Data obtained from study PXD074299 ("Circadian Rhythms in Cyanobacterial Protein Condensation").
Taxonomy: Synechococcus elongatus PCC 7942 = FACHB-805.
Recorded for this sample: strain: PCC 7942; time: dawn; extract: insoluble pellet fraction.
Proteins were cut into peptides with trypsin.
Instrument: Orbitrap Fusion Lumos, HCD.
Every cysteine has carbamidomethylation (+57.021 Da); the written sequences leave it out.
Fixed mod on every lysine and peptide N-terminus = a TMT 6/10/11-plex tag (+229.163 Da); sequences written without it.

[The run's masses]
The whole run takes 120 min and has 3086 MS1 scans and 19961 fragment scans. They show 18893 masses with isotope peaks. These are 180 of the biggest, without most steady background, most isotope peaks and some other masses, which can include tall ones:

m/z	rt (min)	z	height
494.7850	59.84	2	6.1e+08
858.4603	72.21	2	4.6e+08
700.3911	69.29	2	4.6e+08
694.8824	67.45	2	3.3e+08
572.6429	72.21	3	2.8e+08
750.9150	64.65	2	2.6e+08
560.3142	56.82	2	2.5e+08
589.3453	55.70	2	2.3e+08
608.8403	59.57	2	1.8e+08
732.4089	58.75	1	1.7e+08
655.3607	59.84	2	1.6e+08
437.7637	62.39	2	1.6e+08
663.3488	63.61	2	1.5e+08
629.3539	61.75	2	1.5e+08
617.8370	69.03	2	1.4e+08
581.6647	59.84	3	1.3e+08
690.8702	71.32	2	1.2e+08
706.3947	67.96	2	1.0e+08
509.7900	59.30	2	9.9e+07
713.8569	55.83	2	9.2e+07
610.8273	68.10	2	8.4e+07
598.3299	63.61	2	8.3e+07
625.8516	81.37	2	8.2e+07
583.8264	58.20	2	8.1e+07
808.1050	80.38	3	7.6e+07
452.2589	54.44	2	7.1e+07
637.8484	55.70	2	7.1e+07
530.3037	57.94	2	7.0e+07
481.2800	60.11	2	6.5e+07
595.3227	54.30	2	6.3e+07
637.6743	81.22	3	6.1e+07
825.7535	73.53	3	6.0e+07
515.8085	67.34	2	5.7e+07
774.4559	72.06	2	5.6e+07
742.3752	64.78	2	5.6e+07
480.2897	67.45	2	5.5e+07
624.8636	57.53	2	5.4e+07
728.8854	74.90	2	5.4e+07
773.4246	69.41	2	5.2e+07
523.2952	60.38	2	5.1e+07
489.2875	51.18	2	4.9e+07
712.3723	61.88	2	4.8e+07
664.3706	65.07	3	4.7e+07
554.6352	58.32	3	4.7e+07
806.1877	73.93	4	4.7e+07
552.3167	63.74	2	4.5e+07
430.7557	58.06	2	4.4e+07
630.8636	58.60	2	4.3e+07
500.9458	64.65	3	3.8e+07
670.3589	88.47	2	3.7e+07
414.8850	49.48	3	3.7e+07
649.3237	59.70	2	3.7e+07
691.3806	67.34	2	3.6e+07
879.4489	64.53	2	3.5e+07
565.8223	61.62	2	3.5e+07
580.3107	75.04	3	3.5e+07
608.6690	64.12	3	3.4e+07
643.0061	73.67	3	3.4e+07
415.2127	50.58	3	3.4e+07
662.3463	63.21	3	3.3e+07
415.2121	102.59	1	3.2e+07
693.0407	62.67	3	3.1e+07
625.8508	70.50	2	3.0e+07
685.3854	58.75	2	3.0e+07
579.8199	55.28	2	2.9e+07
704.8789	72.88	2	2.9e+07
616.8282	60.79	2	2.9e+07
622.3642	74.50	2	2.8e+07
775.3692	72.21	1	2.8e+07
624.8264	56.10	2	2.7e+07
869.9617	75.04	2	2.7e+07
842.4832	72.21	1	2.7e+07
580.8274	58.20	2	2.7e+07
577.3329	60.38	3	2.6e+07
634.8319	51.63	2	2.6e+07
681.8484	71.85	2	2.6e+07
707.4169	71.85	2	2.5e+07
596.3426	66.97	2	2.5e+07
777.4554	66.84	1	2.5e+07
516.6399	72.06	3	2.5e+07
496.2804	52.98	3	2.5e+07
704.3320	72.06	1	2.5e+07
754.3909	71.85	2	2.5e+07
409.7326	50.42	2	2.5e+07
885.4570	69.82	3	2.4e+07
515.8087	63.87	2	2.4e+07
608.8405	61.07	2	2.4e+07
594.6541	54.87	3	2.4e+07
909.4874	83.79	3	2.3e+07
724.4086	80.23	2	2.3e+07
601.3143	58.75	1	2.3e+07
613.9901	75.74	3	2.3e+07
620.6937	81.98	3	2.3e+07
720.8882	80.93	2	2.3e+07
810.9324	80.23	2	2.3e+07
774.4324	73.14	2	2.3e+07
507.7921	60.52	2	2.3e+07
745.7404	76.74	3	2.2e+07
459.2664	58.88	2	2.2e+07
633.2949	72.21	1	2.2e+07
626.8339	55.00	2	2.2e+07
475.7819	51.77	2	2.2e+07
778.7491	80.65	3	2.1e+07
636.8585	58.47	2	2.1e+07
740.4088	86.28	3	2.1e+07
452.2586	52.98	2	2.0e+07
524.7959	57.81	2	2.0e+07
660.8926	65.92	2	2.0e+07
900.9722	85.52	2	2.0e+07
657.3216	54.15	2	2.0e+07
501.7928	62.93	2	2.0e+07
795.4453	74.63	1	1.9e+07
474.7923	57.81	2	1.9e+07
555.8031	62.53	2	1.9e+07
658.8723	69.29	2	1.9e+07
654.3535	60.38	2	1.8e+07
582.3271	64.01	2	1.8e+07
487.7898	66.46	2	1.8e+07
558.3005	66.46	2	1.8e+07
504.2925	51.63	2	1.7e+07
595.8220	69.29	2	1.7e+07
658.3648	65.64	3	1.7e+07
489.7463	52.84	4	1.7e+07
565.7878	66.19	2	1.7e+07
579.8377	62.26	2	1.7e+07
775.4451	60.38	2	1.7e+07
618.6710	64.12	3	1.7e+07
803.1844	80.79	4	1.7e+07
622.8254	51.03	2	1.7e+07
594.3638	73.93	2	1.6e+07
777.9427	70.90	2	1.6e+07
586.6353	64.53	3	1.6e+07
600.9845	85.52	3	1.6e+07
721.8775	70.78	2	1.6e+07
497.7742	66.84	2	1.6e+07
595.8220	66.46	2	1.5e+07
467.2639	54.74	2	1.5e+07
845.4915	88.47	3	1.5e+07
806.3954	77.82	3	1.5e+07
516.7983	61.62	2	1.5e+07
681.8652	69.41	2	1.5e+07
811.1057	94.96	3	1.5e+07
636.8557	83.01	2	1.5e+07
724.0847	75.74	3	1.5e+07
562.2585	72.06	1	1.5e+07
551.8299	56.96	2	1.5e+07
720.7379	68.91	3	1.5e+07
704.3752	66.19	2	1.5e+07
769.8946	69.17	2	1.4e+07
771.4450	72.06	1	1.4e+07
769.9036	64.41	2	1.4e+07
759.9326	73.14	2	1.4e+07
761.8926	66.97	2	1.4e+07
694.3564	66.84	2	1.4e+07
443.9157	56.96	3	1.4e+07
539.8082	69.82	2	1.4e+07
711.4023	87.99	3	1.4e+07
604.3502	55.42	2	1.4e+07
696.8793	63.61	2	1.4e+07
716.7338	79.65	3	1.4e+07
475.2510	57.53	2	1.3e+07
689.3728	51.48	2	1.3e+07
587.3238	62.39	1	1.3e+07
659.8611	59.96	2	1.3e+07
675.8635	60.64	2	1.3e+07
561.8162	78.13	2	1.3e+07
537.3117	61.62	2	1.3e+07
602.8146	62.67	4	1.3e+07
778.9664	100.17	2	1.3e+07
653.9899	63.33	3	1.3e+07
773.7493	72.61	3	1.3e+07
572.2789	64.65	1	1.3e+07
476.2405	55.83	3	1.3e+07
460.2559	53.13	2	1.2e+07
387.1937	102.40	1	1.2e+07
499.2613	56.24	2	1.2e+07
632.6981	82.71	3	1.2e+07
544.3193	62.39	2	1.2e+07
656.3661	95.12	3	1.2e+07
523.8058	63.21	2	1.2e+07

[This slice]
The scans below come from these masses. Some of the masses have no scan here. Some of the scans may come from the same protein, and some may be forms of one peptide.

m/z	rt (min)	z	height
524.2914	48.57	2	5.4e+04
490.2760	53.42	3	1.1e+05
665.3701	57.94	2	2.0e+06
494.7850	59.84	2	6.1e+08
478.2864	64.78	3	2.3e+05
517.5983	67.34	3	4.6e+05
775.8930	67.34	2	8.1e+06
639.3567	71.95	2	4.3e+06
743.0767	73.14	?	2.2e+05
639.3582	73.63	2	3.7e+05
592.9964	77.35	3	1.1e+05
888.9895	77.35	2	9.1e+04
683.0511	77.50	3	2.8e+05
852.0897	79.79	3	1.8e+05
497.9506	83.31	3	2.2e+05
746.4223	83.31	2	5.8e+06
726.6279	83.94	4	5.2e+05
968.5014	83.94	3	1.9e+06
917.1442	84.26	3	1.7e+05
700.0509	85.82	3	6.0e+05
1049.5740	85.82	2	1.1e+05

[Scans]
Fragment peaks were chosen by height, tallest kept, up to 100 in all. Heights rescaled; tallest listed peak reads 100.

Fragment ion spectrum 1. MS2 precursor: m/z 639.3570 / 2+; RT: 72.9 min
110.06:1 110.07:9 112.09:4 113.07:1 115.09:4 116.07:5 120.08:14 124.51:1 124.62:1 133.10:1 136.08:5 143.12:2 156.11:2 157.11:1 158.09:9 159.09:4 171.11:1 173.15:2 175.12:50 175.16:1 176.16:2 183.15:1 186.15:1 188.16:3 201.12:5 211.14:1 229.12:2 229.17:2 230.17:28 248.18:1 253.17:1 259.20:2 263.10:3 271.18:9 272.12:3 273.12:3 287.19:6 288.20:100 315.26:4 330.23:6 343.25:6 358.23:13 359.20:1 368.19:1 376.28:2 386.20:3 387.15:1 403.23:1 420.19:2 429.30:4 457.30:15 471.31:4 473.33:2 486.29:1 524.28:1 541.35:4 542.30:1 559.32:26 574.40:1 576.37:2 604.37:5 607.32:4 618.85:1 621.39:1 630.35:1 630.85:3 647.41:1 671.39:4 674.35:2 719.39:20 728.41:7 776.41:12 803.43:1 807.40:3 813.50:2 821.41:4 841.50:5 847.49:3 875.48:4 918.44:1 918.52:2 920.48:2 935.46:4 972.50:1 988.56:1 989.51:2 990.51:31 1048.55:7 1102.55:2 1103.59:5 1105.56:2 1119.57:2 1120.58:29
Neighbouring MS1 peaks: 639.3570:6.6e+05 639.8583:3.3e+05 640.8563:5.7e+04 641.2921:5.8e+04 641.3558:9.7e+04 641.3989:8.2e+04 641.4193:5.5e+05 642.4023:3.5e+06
Assigned peaks:
175.12 → y(1)
607.32 → y(5)
807.40 → y(7)
935.46 → y(8)
343.25 → b(1)
471.31 → b(2)
671.39 → b(4)
728.41 → b(5)
841.50 → b(6)
988.56 → b(7)
1103.59 → b(8)
157.11 → y(1)-H2O
158.09 → y(1)-NH3
273.12 → y(2)-NH3
420.19 → y(3)-NH3
918.44 → y(8)-NH3
315.26 → a(1)
813.50 → a(6)
630.35 → p-H2O^2+
112.09 → immonium R-NH3
120.08 → immonium F
230.17 → intact tag
Interpretation: LQAEGLFDR, 99%
Source protein: Exodeoxyribonuclease 7 large subunit (xseA, Q31RB9)

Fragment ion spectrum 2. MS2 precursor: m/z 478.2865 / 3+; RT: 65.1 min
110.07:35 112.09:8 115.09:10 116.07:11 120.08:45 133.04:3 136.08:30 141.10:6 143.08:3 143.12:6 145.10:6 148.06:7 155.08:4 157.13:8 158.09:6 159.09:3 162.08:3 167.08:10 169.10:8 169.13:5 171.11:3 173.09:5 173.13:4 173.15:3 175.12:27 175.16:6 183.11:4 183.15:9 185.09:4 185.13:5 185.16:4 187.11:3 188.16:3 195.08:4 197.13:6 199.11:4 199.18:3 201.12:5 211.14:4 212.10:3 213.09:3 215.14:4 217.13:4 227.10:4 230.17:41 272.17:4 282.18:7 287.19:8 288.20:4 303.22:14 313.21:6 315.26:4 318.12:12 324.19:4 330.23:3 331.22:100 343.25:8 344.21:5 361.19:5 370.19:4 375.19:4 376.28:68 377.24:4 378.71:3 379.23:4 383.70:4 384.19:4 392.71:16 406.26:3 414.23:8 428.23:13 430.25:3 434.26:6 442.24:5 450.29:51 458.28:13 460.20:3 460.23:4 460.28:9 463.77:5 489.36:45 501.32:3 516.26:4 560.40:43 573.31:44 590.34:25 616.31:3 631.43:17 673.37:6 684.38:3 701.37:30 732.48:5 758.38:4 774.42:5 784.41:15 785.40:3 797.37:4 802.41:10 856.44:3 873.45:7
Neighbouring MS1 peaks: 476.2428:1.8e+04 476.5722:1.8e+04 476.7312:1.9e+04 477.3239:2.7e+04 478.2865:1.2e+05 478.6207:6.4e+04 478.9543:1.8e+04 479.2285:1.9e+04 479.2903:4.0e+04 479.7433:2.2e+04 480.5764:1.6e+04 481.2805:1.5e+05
Assigned peaks:
376.28 → y(1)
489.36 → y(2)
560.40 → y(3)
631.43 → y(4)
732.48 → y(5)
343.25 → b(1)
458.28 → b(2)
573.31 → b(3)
701.37 → b(4)
802.41 → b(5)
873.45 → b(6)
784.41 → b(5)-H2O
315.26 → a(1)
673.37 → a(4)
774.42 → a(5)
230.17 → intact tag
785.40 → b(5)-H2O isotope
Interpretation: LDDQTAALK, 99%
Source protein: Ribosome biogenesis GTPase A (Synpcc7942_1114, Q31P75)

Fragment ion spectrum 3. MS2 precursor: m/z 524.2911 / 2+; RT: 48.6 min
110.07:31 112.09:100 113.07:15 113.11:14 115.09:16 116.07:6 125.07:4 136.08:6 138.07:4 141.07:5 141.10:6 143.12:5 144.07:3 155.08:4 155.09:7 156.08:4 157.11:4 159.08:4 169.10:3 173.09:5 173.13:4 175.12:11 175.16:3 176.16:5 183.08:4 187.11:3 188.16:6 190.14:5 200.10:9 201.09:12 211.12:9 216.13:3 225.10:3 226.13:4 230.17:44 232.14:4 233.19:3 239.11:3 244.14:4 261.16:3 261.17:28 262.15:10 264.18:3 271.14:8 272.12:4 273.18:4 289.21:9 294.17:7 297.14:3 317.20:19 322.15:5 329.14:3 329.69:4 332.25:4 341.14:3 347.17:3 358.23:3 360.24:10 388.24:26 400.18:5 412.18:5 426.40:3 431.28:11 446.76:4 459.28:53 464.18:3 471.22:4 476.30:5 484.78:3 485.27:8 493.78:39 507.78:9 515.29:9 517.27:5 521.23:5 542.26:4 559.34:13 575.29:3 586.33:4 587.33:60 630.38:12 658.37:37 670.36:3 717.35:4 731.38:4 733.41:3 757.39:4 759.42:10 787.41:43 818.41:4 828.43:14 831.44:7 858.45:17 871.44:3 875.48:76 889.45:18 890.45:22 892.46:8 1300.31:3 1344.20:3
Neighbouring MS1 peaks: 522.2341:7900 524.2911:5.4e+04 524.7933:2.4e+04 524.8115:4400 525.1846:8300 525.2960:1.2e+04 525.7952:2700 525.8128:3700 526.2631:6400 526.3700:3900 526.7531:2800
Assigned peaks:
175.12 → y(1)
388.24 → y(3)
517.27 → y(4)
717.35 → b(5)
157.11 → y(1)-H2O
515.29 → p-H2O^2+
112.09 → immonium R-NH3
230.17 → intact tag
Interpretation: TEAEGRR, 90%
Source protein: ANL15 (Synpcc7942_B2640, Q8KUV9)

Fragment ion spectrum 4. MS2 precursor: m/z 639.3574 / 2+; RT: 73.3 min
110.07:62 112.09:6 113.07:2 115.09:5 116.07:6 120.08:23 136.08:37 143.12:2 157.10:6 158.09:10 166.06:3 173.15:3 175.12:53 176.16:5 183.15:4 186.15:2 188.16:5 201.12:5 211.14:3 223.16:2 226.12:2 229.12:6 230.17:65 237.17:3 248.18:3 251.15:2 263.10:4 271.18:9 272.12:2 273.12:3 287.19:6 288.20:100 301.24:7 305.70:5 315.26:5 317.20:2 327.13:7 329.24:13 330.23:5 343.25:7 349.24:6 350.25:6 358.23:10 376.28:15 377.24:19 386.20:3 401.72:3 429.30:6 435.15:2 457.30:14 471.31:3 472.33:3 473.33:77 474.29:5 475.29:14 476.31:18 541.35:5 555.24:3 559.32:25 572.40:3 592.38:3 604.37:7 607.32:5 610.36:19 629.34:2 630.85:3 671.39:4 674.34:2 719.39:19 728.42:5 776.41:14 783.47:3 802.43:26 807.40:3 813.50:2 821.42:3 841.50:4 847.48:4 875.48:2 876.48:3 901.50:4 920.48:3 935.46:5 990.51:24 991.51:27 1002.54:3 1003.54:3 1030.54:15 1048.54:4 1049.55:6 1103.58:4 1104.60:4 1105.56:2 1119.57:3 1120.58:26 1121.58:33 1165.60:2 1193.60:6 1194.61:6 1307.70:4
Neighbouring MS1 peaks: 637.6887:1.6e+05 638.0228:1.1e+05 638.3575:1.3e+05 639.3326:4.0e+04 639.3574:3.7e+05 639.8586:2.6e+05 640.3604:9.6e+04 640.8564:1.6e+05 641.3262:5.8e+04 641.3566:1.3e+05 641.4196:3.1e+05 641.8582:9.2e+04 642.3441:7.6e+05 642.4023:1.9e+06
The same precursor as scan 1 and at about the same time. The peaks in common include scan 1's b(2), b(4), b(5), b(6), y(1), y(5), y(7) and y(8).
Assigned peaks:
175.12 → y(1)
607.32 → y(5)
807.40 → y(7)
935.46 → y(8)
343.25 → b(1)
471.31 → b(2)
671.39 → b(4)
728.42 → b(5)
841.50 → b(6)
158.09 → y(1)-NH3
273.12 → y(2)-NH3
315.26 → a(1)
813.50 → a(6)
630.85 → p-NH3^2+
112.09 → immonium R-NH3
120.08 → immonium F
230.17 → intact tag
Interpretation: LQAEGLFDR, 90%
Source protein: Exodeoxyribonuclease 7 large subunit (xseA, Q31RB9)

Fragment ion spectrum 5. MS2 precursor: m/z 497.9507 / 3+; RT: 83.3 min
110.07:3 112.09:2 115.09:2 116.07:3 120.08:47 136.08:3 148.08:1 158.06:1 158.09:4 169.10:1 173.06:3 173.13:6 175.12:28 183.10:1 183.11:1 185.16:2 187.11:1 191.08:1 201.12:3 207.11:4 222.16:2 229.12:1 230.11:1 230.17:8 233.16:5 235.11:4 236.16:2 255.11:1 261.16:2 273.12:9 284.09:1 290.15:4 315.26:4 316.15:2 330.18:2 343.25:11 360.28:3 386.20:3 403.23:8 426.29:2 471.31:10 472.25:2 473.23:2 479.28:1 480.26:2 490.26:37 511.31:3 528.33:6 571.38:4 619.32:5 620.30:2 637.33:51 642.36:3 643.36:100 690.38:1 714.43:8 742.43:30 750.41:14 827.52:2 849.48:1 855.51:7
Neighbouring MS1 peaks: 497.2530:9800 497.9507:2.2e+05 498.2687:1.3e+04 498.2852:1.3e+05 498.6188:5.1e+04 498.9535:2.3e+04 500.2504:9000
Assigned peaks:
175.12 → y(1)
290.15 → y(2)
403.23 → y(3)
490.26 → y(4)
637.33 → y(5)
750.41 → y(6)
849.48 → y(7)
343.25 → b(1)
471.31 → b(2)
528.33 → b(3)
643.36 → b(4)
742.43 → b(5)
855.51 → b(6)
158.09 → y(1)-NH3
273.12 → y(2)-NH3
386.20 → y(3)-NH3
472.25 → y(4)-H2O
473.23 → y(4)-NH3
619.32 → y(5)-H2O
620.30 → y(5)-NH3
511.31 → b(3)-NH3
315.26 → a(1)
714.43 → a(5)
827.52 → a(6)
173.06 → int(GD)
173.13 → int(SL-CO)
183.11 → int(SL-H2O)
201.12 → int(SL)
207.11 → int(FS-CO)
229.12 → int(LD)
233.16 → int(LF-CO)
235.11 → int(FS)
261.16 → int(LF)
316.15 → int(SLD)
112.09 → immonium R-NH3
120.08 → immonium F
230.17 → intact tag
Interpretation: LQGDVLFSLDR, 99%
Source protein: Probable porin major outer membrane protein (Synpcc7942_1635, Q31MQ4)

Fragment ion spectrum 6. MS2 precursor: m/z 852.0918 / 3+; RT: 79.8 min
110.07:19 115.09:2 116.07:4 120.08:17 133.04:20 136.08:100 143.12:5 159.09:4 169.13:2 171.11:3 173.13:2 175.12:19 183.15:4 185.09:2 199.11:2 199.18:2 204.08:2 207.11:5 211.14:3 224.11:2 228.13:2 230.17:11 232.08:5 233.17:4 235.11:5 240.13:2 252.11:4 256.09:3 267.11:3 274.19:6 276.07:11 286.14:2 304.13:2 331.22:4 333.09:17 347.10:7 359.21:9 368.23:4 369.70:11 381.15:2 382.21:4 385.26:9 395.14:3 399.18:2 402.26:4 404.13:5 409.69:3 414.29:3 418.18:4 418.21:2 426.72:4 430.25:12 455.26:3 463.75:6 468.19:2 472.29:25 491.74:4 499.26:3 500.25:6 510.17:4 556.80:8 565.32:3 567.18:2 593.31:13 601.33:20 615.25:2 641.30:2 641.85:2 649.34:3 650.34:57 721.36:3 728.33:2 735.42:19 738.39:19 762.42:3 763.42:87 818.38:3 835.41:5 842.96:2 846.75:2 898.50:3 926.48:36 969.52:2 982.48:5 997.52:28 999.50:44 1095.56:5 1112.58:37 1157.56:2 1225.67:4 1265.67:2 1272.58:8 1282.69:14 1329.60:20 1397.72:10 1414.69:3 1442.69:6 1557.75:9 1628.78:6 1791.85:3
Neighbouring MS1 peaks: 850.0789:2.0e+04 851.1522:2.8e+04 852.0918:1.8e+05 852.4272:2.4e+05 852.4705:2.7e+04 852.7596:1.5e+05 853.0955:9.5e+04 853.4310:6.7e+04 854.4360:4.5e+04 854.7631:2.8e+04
Assigned peaks:
175.12 → y(1)
385.26 → y(3)
472.29 → y(4)
601.33 → y(5)
738.39 → y(6)
369.70 → y(6)^2+
426.72 → y(7)^2+
999.50 → y(8)
500.25 → y(8)^2+
1112.58 → y(9)
556.80 → y(9)^2+
1225.67 → y(10)
1282.69 → y(11)
641.85 → y(11)^2+
1397.72 → y(12)
1557.75 → y(13)
1628.78 → y(14)
1791.85 → y(15)
359.21 → b(1)
430.25 → b(2)
593.31 → b(3)
650.34 → b(4)
763.42 → b(5)
926.48 → b(6)
997.52 → b(7)
1157.56 → b(8)
1272.58 → b(9)
1329.60 → b(10)
1442.69 → b(11)
368.23 → y(3)-NH3
455.26 → y(4)-NH3
228.13 → y(4)-NH3^2+
721.36 → y(6)-NH3
835.41 → y(7)-NH3
418.21 → y(7)-NH3^2+
982.48 → y(8)-NH3
491.74 → y(8)-NH3^2+
1095.56 → y(9)-NH3
1265.67 → y(11)-NH3
331.22 → a(1)
402.26 → a(2)
565.32 → a(3)
735.42 → a(5)
898.50 → a(6)
969.52 → a(7)
1414.69 → a(11)
143.12 → int(GI-CO)
171.11 → int(GI)
183.15 → int(PL-CO)
185.09 → int(SP)
204.08 → int(AC-CO)
207.11 → int(AY-CO)
211.14 → int(PL)
224.11 → int(NH-CO)
232.08 → int(AC)
235.11 → int(AY)
252.11 → int(NH)
267.11 → int(HE)
276.07 → int(CN(deam))
286.14 → int(N(deam)GI)
333.09 → int(CN(deam)G)
347.10 → int(ACN(deam))
381.15 → int(NHE)
395.14 → int(YAC)
399.18 → int(FNH)
404.13 → int(ACN(deam)G)
468.19 → int(NHES)
510.17 → int(YACN(deam))
110.07 → immonium H
120.08 → immonium F
133.04 → immonium C(cam)
136.08 → immonium Y
230.17 → intact tag
Interpretation: EAYGIYACN(deam)GILFNHESPLR, 99%
Source protein: GDP-mannose 4,6-dehydratase (gmd, Q31NJ7)

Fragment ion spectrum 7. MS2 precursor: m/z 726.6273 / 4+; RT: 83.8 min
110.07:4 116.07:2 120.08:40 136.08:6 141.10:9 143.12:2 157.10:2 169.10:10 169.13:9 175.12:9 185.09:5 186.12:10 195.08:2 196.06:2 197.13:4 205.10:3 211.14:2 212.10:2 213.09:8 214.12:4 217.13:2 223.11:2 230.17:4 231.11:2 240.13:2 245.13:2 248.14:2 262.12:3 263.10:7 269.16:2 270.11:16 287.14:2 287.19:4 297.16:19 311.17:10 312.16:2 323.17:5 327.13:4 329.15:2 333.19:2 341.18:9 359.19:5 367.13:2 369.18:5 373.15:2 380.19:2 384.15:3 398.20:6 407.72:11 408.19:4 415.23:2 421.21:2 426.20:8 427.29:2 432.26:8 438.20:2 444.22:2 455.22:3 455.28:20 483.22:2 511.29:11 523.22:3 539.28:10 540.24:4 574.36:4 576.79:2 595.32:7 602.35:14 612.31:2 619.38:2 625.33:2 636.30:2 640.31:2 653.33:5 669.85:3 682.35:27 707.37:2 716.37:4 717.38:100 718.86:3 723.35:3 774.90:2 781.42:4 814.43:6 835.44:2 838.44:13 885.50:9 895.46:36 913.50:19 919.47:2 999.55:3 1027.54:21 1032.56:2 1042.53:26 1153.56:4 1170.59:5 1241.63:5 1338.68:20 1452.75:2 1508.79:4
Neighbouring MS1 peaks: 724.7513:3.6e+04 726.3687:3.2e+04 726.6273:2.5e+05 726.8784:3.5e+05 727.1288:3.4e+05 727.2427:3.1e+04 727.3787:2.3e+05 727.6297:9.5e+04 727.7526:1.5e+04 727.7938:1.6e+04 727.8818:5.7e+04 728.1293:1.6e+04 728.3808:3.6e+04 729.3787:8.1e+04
Assigned peaks:
175.12 → y(1)
432.26 → y(4)
595.32 → y(5)
682.35 → y(6)
781.42 → y(7)
838.44 → y(8)
895.46 → y(9)
1042.53 → y(10)
1170.59 → y(11)
1241.63 → y(12)
1338.68 → y(13)
669.85 → y(13)^2+
1508.79 → y(15)
287.19 → b(1)
455.28 → b(3)
602.35 → b(4)
717.38 → b(5)
814.43 → b(6)
913.50 → b(7)
1027.54 → b(8)
415.23 → y(4)-NH3
1153.56 → y(11)-NH3
576.79 → y(11)-H2O^2+
427.29 → a(3)
574.36 → a(4)
885.50 → a(7)
999.55 → a(8)
141.10 → int(PA-CO)
157.10 → int(GV)
169.10 → int(PA)
169.13 → int(PV-CO)
185.09 → int(DP-CO)
186.12 → int(VN-CO)
197.13 → int(PV)
205.10 → int(FG)
211.14 → int(LP)
212.10 → int(NP)
213.09 → int(DP)
214.12 → int(VN)
262.12 → int(FGG)
263.10 → int(FD)
270.11 → int(PDG)
297.16 → int(PAQ)
311.17 → int(PVN)
312.16 → int(DPV)
327.13 → int(NPD)
329.15 → int(DGVG)
369.18 → int(PDGV)
384.15 → int(NPDG)
421.21 → int(YGTV)
426.20 → int(DPVN)
444.22 → int(PAQF)
539.28 → int(PDGVGL)
120.08 → immonium F
136.08 → immonium Y
230.17 → intact tag
Interpretation: GPAFDPVNPDGVGLPAQFGGVSYGTVR, 99%
Source protein: Probable porin major outer membrane protein (Synpcc7942_1635, Q31MQ4)

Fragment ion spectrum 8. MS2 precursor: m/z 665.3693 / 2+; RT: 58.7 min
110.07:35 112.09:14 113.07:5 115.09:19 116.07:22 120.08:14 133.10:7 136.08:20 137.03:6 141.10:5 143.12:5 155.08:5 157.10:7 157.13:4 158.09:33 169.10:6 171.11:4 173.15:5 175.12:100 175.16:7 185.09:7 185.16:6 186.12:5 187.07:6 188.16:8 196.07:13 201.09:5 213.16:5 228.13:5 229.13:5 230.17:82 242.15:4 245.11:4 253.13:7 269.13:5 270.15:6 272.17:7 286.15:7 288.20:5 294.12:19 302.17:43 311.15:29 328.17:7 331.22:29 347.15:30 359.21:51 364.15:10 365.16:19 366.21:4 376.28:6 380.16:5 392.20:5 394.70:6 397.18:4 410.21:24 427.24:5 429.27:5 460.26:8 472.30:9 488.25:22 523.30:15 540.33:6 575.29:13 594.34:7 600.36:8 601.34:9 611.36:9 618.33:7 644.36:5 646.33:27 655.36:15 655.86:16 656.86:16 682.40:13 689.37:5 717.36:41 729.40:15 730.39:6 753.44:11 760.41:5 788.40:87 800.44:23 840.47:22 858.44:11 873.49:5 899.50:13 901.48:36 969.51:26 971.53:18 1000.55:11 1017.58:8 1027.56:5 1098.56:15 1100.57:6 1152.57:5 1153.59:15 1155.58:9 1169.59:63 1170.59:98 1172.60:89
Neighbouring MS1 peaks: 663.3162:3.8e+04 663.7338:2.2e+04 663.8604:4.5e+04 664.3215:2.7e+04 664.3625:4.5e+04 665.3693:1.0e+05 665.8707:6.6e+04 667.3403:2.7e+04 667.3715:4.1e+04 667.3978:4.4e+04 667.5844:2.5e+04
Assigned peaks:
175.12 → y(1)
601.34 → y(5)
730.39 → y(6)
858.44 → y(7)
971.53 → y(8)
359.21 → b(1)
472.30 → b(2)
600.36 → b(3)
729.40 → b(4)
800.44 → b(5)
899.50 → b(6)
1027.56 → b(7)
158.09 → y(1)-NH3
286.15 → y(2)-NH3
331.22 → a(1)
656.86 → p-NH3^2+
112.09 → immonium R-NH3
230.17 → intact tag
Interpretation: EIQEAVQQR, 99%
Source protein: Peptide chain release factor 3 (prfC, Q31KM4)

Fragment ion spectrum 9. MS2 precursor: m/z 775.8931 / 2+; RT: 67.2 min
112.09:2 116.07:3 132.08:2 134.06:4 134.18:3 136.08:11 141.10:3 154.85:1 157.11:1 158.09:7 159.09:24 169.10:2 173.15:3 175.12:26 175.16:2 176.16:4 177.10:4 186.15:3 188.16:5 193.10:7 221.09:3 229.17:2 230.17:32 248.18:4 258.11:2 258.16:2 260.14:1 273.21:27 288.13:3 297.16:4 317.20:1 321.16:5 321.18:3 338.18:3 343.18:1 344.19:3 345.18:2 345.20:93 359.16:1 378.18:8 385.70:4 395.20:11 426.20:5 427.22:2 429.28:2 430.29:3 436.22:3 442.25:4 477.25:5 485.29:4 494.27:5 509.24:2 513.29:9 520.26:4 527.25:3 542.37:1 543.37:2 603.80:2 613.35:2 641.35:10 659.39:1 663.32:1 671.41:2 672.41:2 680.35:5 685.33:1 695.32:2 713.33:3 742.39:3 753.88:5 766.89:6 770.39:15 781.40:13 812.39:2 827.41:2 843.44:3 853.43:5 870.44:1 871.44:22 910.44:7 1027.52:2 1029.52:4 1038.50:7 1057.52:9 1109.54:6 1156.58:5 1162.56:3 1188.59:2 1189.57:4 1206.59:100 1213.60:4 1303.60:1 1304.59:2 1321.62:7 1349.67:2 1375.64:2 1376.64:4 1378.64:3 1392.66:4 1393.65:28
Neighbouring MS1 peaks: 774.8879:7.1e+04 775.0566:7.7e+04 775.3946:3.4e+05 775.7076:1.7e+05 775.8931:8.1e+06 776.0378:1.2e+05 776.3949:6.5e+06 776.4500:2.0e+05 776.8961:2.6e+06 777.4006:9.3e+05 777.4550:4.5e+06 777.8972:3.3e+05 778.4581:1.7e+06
Assigned peaks:
175.12 → y(1)
338.18 → y(2)
395.20 → y(3)
494.27 → y(4)
680.35 → y(5)
781.40 → y(6)
910.44 → y(7)
1038.50 → y(8)
1109.54 → y(9)
1206.59 → y(10)
603.80 → y(10)^2+
345.20 → b(1)
442.25 → b(2)
513.29 → b(3)
641.35 → b(4)
770.39 → b(5)
871.44 → b(6)
1057.52 → b(7)
1156.58 → b(8)
1213.60 → b(9)
157.11 → y(1)-H2O
158.09 → y(1)-NH3
321.16 → y(2)-NH3
378.18 → y(3)-NH3
477.25 → y(4)-NH3
663.32 → y(5)-NH3
1188.59 → y(10)-H2O
1189.57 → y(10)-NH3
853.43 → b(6)-H2O
317.20 → a(1)
485.29 → a(3)
613.35 → a(4)
742.39 → a(5)
843.44 → a(6)
1029.52 → a(7)
766.89 → p-H2O^2+
141.10 → int(PA-CO)
169.10 → int(PA)
193.10 → int(GY-CO)
221.09 → int(GY)
258.11 → int(QE)
260.14 → int(TW-CO)
288.13 → int(TW)
297.16 → int(PAQ)
343.18 → int(WVG)
359.16 → int(QET)
426.20 → int(PAQE)
527.25 → int(PAQET)
713.33 → int(PAQETW)
112.09 → immonium R-NH3
136.08 → immonium Y
159.09 → immonium W
230.17 → intact tag
Interpretation: DPAQETWVGYR, 99%
Source protein: Xaa-Pro aminopeptidase (Synpcc7942_0075, Q31S62)

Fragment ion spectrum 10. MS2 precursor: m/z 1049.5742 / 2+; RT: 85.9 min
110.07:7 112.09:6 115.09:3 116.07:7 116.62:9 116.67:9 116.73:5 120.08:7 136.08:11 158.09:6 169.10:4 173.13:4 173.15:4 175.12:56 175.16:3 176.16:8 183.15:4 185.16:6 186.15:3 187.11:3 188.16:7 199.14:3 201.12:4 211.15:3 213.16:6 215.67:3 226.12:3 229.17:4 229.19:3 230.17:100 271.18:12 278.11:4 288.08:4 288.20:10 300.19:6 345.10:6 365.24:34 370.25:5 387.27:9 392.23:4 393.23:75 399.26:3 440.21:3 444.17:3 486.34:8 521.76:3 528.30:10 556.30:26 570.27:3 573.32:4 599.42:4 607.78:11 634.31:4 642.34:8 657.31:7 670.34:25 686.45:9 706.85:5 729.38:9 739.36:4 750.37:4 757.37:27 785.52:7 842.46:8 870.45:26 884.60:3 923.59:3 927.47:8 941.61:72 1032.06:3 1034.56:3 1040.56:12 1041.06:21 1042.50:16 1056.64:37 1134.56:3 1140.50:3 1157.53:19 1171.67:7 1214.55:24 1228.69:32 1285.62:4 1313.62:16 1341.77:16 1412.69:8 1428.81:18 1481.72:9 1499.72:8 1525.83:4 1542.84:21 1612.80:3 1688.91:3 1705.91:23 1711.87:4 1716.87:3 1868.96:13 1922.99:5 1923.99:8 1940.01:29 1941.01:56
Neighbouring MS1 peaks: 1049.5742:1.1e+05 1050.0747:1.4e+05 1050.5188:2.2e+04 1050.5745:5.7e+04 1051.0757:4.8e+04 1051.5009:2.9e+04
Assigned peaks:
175.12 → y(1)
288.20 → y(2)
387.27 → y(3)
486.34 → y(4)
599.42 → y(5)
686.45 → y(6)
785.52 → y(7)
884.60 → y(8)
941.61 → y(9)
1056.64 → y(10)
1171.67 → y(11)
1228.69 → y(12)
1341.77 → y(13)
1428.81 → y(14)
1542.84 → y(15)
1705.91 → y(16)
393.23 → b(1)
556.30 → b(2)
670.34 → b(3)
757.37 → b(4)
870.45 → b(5)
927.47 → b(6)
1042.50 → b(7)
1157.53 → b(8)
1214.55 → b(9)
1313.62 → b(10)
1412.69 → b(11)
1499.72 → b(12)
1612.80 → b(13)
1711.87 → b(14)
158.09 → y(1)-NH3
271.18 → y(2)-NH3
370.25 → y(3)-NH3
1525.83 → y(15)-NH3
739.36 → b(4)-H2O
1140.50 → b(8)-NH3
1481.72 → b(12)-H2O
365.24 → a(1)
528.30 → a(2)
642.34 → a(3)
729.38 → a(4)
842.46 → a(5)
1285.62 → a(10)
1040.56 → p-H2O^2+
1041.06 → p-NH3^2+
169.10 → int(VS-H2O)
173.13 → int(SL-CO)
185.16 → int(IV-CO)
187.11 → int(VS)
199.14 → int(VV)
201.12 → int(SL)
213.16 → int(IV)
278.11 → int(YN)
288.08 → int(GDD)
300.19 → int(VSI)
345.10 → int(GDDG)
399.26 → int(VVSI)
112.09 → immonium R-NH3
136.08 → immonium Y
230.17 → intact tag
Interpretation: YYNSLGDDGVVSIVVLR, 99%
Source protein: histidine kinase (Synpcc7942_1014, Q31PH5)

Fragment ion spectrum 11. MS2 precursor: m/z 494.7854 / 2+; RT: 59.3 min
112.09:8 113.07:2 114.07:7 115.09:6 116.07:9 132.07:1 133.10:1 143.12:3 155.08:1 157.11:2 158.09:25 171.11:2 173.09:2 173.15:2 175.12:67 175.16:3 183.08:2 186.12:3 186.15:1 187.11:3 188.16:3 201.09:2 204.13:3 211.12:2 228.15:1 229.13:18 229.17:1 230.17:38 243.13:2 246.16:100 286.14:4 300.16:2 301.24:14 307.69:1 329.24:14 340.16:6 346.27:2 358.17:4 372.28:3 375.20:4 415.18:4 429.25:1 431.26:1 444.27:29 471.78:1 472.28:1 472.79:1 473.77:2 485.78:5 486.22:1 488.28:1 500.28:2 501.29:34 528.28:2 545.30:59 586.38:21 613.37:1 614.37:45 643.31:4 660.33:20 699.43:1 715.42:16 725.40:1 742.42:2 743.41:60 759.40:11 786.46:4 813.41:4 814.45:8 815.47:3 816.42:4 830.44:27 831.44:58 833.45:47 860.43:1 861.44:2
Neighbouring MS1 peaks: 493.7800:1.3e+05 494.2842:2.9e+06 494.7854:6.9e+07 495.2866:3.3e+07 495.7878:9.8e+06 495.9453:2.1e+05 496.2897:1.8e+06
Assigned peaks:
175.12 → y(1)
246.16 → y(2)
375.20 → y(3)
488.28 → y(4)
545.30 → y(5)
660.33 → y(6)
329.24 → b(1)
444.27 → b(2)
501.29 → b(3)
614.37 → b(4)
743.41 → b(5)
814.45 → b(6)
157.11 → y(1)-H2O
158.09 → y(1)-NH3
228.15 → y(2)-H2O
229.13 → y(2)-NH3
358.17 → y(3)-NH3
528.28 → y(5)-NH3
643.31 → y(6)-NH3
725.40 → b(5)-H2O
301.24 → a(1)
586.38 → a(4)
715.42 → a(5)
786.46 → a(6)
485.78 → p-H2O^2+
143.12 → int(GL-CO)
171.11 → int(GL)
173.09 → int(EA-CO)
183.08 → int(EA-H2O)
201.09 → int(EA)
243.13 → int(LE)
286.14 → int(DGL)
300.16 → int(GLE)
415.18 → int(DGLE)
112.09 → immonium R-NH3
230.17 → intact tag
815.47 → b(6) isotope
Interpretation: VDGLEAR, 99%
Source protein: Probable porin major outer membrane protein (Synpcc7942_1635, Q31MQ4)

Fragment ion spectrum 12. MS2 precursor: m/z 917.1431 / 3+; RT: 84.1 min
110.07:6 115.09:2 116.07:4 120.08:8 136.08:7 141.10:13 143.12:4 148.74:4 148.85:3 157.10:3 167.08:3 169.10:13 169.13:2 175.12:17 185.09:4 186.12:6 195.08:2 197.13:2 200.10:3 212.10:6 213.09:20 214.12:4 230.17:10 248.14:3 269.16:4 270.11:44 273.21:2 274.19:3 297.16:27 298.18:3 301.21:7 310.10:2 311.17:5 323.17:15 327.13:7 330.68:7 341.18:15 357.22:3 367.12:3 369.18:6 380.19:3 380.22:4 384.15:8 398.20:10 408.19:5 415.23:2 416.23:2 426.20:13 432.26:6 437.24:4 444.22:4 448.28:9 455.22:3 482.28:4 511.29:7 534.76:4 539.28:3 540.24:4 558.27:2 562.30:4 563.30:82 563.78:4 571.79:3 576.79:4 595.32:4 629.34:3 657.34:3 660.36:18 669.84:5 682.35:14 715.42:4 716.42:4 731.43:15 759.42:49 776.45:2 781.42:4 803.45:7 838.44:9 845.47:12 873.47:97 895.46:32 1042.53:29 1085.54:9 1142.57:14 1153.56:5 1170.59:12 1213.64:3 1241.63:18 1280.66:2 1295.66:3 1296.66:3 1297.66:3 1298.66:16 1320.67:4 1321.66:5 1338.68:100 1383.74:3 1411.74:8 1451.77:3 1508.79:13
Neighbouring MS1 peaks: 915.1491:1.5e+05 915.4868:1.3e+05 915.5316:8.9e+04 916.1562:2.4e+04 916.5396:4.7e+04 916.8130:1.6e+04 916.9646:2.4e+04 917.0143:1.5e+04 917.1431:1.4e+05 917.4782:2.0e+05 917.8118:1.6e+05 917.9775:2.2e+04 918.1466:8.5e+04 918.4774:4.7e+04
Compared with scan 7, this peptide measures about 154.07 Da lighter. Recurring here: scan 7's y(6), y(7), y(8), y(9), y(10), y(11), y(13) and y(13)^2+. Shifted by that mass: that scan's b(3) to 301.21 (b(1) here), b(4) to 448.28 (b(2) here), b(5) to 563.30 (b(3) here), b(6) to 660.36 (b(4) here), b(7) to 759.42 (b(5) here).
Assigned peaks:
175.12 → y(1)
274.19 → y(2)
432.26 → y(4)
595.32 → y(5)
682.35 → y(6)
781.42 → y(7)
838.44 → y(8)
895.46 → y(9)
1042.53 → y(10)
1170.59 → y(11)
1338.68 → y(13)
669.84 → y(13)^2+
1451.77 → y(14)
301.21 → b(1)
448.28 → b(2)
563.30 → b(3)
660.36 → b(4)
759.42 → b(5)
873.47 → b(6)
1085.54 → b(8)
1142.57 → b(9)
1241.63 → b(10)
1298.66 → b(11)
1411.74 → b(12)
1508.79 → b(13)
357.22 → y(3)-H2O
415.23 → y(4)-NH3
1153.56 → y(11)-NH3
576.79 → y(11)-H2O^2+
1320.67 → y(13)-H2O
1321.66 → y(13)-NH3
273.21 → a(1)
731.43 → a(5)
845.47 → a(6)
1213.64 → a(10)
1383.74 → a(12)
141.10 → int(PA-CO)
157.10 → int(GV)
169.10 → int(PA)
169.13 → int(PV-CO)
185.09 → int(DP-CO)
186.12 → int(VN-CO)
197.13 → int(PV)
200.10 → int(AQ)
212.10 → int(NP)
213.09 → int(DP)
214.12 → int(VN)
270.11 → int(PDG)
297.16 → int(PAQ)
311.17 → int(PVN)
327.13 → int(NPD)
369.18 → int(PDGV)
384.15 → int(NPDG)
426.20 → int(DPVN)
444.22 → int(PAQF)
539.28 → int(PDGVGL)
558.27 → int(PAQFGG)
120.08 → immonium F
136.08 → immonium Y
230.17 → intact tag
Interpretation: AFDPVNPDGVGLPAQFGGVSYGTVR, 99%
Source protein: Probable porin major outer membrane protein (Synpcc7942_1635, Q31MQ4)

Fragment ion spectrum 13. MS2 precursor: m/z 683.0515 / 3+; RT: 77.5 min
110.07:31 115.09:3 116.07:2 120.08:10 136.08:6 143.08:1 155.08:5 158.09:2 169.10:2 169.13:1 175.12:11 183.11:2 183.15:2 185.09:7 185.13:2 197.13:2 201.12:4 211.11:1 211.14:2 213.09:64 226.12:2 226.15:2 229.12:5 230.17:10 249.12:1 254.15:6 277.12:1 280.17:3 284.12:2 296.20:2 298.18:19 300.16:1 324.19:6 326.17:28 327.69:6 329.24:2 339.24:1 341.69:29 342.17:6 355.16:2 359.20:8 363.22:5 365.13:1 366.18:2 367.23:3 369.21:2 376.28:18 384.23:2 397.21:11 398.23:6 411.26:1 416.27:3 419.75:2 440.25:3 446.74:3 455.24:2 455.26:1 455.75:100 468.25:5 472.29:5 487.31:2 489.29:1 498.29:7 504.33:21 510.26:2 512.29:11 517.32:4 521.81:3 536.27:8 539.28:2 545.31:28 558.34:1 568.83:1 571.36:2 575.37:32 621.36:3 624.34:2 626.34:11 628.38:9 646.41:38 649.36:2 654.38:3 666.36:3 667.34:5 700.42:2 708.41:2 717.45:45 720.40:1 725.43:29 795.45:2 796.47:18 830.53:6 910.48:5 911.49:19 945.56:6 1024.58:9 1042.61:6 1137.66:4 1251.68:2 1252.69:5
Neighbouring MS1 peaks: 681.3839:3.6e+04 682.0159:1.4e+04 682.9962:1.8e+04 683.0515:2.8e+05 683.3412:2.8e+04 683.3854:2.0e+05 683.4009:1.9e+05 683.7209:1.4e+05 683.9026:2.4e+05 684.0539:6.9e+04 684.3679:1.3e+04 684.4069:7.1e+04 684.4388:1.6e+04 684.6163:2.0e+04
Assigned peaks:
175.12 → y(1)
359.20 → y(3)
472.29 → y(4)
571.36 → y(5)
628.38 → y(6)
725.43 → y(7)
363.22 → y(7)^2+
796.47 → y(8)
911.49 → y(9)
1024.58 → y(10)
1137.66 → y(11)
1252.69 → y(12)
329.24 → b(1)
416.27 → b(2)
545.31 → b(3)
341.69 → b(4)^2+
795.45 → b(5)
398.23 → b(5)^2+
910.48 → b(6)
455.75 → b(6)^2+
512.29 → b(7)^2+
568.83 → b(8)^2+
1251.68 → b(9)
626.34 → b(9)^2+
158.09 → y(1)-NH3
342.17 → y(3)-NH3
455.26 → y(4)-NH3
708.41 → y(7)-NH3
446.74 → b(6)-H2O^2+
517.32 → a(3)
155.08 → int(PG)
169.10 → int(AP)
183.15 → int(LP-CO)
185.09 → int(PS)
201.12 → int(LD-CO)
211.14 → int(LP)
226.12 → int(APG)
229.12 → int(LD)
254.15 → int(PGV)
280.17 → int(LPS-H2O)
284.12 → int(DAP)
298.18 → int(LPS)
300.16 → int(LDA)
366.18 → int(HLD)
367.23 → int(PGVL)
397.21 → int(LDAP)
110.07 → immonium H
230.17 → intact tag
Interpretation: VSEHLDLLDAPGVLPSR, 99%
Source protein: Ribosome biogenesis GTPase A (Synpcc7942_1114, Q31P75)

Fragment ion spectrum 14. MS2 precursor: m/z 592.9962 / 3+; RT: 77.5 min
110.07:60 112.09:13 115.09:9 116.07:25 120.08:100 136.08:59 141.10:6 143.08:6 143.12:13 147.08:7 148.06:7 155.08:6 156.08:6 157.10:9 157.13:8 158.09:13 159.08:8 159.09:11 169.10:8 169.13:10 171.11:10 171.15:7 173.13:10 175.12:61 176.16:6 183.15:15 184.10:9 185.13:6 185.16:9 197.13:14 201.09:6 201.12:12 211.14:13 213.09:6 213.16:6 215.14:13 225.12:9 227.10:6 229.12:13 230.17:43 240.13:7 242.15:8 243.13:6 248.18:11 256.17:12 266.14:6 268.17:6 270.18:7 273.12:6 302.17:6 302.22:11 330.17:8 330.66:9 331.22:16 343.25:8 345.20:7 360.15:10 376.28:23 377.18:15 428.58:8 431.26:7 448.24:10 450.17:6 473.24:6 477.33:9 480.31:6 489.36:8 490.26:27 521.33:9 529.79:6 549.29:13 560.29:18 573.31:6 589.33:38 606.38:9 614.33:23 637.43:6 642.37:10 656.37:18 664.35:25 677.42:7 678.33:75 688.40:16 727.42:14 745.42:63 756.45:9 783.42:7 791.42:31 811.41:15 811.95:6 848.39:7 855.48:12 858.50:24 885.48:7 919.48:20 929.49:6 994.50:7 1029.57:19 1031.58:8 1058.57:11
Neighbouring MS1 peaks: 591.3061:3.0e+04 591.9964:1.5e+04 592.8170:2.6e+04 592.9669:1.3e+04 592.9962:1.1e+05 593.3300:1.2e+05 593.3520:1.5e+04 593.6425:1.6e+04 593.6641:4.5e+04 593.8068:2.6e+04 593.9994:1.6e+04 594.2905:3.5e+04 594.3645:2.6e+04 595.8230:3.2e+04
Assigned peaks:
175.12 → y(1)
377.18 → y(3)
490.26 → y(4)
589.33 → y(5)
688.40 → y(6)
745.42 → y(7)
858.50 → y(8)
448.24 → b(2)
549.29 → b(3)
678.33 → b(4)
791.42 → b(5)
919.48 → b(6)
158.09 → y(1)-NH3
273.12 → y(2)-NH3
360.15 → y(3)-NH3
473.24 → y(4)-NH3
656.37 → y(12)-H2O^2+
614.33 → b(4)-CH4SO
727.42 → b(5)-CH4SO
855.48 → b(6)-CH4SO
256.17 → int(GVV)
270.18 → int(LGV)
112.09 → immonium R-NH3
230.17 → intact tag
Interpretation: M(ox)ATELQLGVVLSDR, 99%
Source protein: non-specific serine/threonine protein kinase (Synpcc7942_1121, Q31P68)

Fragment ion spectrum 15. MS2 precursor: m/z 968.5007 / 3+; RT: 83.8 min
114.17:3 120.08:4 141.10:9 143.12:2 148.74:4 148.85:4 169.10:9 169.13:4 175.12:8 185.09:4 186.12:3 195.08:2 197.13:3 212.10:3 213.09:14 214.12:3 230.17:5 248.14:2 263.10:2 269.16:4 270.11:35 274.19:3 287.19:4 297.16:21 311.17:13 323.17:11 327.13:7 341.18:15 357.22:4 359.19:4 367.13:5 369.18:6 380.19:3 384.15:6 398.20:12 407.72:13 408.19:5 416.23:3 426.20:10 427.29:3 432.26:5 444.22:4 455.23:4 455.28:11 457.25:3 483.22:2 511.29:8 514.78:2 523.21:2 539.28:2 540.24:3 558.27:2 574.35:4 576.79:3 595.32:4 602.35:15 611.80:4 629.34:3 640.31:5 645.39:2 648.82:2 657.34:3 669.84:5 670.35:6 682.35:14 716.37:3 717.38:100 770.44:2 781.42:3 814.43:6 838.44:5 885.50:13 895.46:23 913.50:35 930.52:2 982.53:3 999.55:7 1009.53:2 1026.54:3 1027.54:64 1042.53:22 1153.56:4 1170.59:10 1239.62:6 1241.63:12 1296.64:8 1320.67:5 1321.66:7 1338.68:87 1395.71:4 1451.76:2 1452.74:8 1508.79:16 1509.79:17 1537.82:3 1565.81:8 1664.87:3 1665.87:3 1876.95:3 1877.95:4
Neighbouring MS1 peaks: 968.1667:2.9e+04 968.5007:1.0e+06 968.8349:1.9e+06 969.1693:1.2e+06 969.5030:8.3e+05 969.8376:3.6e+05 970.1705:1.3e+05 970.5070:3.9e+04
Same neutral mass as scan 7, in a different charge state and at about the same time. The peaks in common include that scan's y(8), y(9), y(10), y(11), y(12), y(13), y(13)^2+ and y(15).
Assigned peaks:
175.12 → y(1)
274.19 → y(2)
432.26 → y(4)
595.32 → y(5)
682.35 → y(6)
781.42 → y(7)
838.44 → y(8)
895.46 → y(9)
1042.53 → y(10)
1170.59 → y(11)
1241.63 → y(12)
1338.68 → y(13)
669.84 → y(13)^2+
1451.76 → y(14)
1508.79 → y(15)
1664.87 → y(17)
1876.95 → y(19)
287.19 → b(1)
455.28 → b(3)
602.35 → b(4)
717.38 → b(5)
814.43 → b(6)
913.50 → b(7)
1027.54 → b(8)
1239.62 → b(10)
1296.64 → b(11)
1395.71 → b(12)
1452.74 → b(13)
1565.81 → b(14)
357.22 → y(3)-H2O
1153.56 → y(11)-NH3
576.79 → y(11)-H2O^2+
1320.67 → y(13)-H2O
1321.66 → y(13)-NH3
1009.53 → b(8)-H2O
427.29 → a(3)
574.35 → a(4)
885.50 → a(7)
999.55 → a(8)
1537.82 → a(14)
141.10 → int(PA-CO)
169.10 → int(PA)
169.13 → int(PV-CO)
185.09 → int(DP-CO)
186.12 → int(VN-CO)
197.13 → int(PV)
212.10 → int(NP)
213.09 → int(DP)
214.12 → int(VN)
263.10 → int(FD)
270.11 → int(PDG)
297.16 → int(PAQ)
311.17 → int(PVN)
327.13 → int(NPD)
369.18 → int(PDGV)
384.15 → int(NPDG)
426.20 → int(DPVN)
444.22 → int(PAQF)
539.28 → int(PDGVGL)
558.27 → int(PAQFGG)
120.08 → immonium F
230.17 → intact tag
670.35 → y(13)^2+ isotope
1509.79 → y(15) isotope
1665.87 → y(17) isotope
1877.95 → y(19) isotope
Interpretation: GPAFDPVNPDGVGLPAQFGGVSYGTVR, 99%
Source protein: Probable porin major outer membrane protein (Synpcc7942_1635, Q31MQ4)

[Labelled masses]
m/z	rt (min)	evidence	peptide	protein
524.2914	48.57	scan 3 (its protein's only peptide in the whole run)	TEAEGRR	ANL15 (Q8KUV9) (rests on one peptide)
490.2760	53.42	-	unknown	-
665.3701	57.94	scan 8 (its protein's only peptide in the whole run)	EIQEAVQQR	prfC (rests on one peptide)
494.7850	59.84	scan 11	VDGLEAR	Probable porin major outer membrane protein (Q31MQ4)
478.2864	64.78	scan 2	LDDQTAALK	Ribosome biogenesis GTPase A (Q31P75)
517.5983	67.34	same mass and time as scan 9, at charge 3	DPAQETWVGYR	Xaa-Pro aminopeptidase (Q31S62)
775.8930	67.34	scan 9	DPAQETWVGYR	Xaa-Pro aminopeptidase (Q31S62)
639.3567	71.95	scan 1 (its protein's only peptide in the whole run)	LQAEGLFDR	xseA (rests on one peptide)
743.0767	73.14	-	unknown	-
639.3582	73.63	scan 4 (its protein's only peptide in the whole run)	LQAEGLFDR	xseA (rests on one peptide)
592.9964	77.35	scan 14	M(ox)ATELQLGVVLSDR	non-specific serine/threonine protein kinase (Q31P68)
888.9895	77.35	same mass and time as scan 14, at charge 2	M(ox)ATELQLGVVLSDR	non-specific serine/threonine protein kinase (Q31P68)
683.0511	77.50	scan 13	VSEHLDLLDAPGVLPSR	Ribosome biogenesis GTPase A (Q31P75)
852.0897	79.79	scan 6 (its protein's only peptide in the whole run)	EAYGIYACN(deam)GILFNHESPLR	gmd (rests on one peptide)
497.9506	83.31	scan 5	LQGDVLFSLDR	Probable porin major outer membrane protein (Q31MQ4)
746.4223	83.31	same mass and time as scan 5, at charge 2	LQGDVLFSLDR	Probable porin major outer membrane protein (Q31MQ4)
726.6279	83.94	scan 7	GPAFDPVNPDGVGLPAQFGGVSYGTVR	Probable porin major outer membrane protein (Q31MQ4)
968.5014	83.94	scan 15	GPAFDPVNPDGVGLPAQFGGVSYGTVR	Probable porin major outer membrane protein (Q31MQ4)
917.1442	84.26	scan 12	AFDPVNPDGVGLPAQFGGVSYGTVR	Probable porin major outer membrane protein (Q31MQ4)
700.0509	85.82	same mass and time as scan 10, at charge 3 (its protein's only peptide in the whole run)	YYNSLGDDGVVSIVVLR	histidine kinase (Q31PH5) (rests on one peptide)
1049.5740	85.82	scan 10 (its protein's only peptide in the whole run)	YYNSLGDDGVVSIVVLR	histidine kinase (Q31PH5) (rests on one peptide)

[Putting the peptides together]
- Scans 2 and 13: 2 peptides of Ribosome biogenesis GTPase A (Synpcc7942_1114, Q31P75). These scans cover residues 166-191 of its 287 residues.
- Scans 5, 7, 11, 12 and 15: 4 peptides of Probable porin major outer membrane protein (Synpcc7942_1635, Q31MQ4). These scans cover residues 139-145, 160-170 and 377-403 of its 548 residues.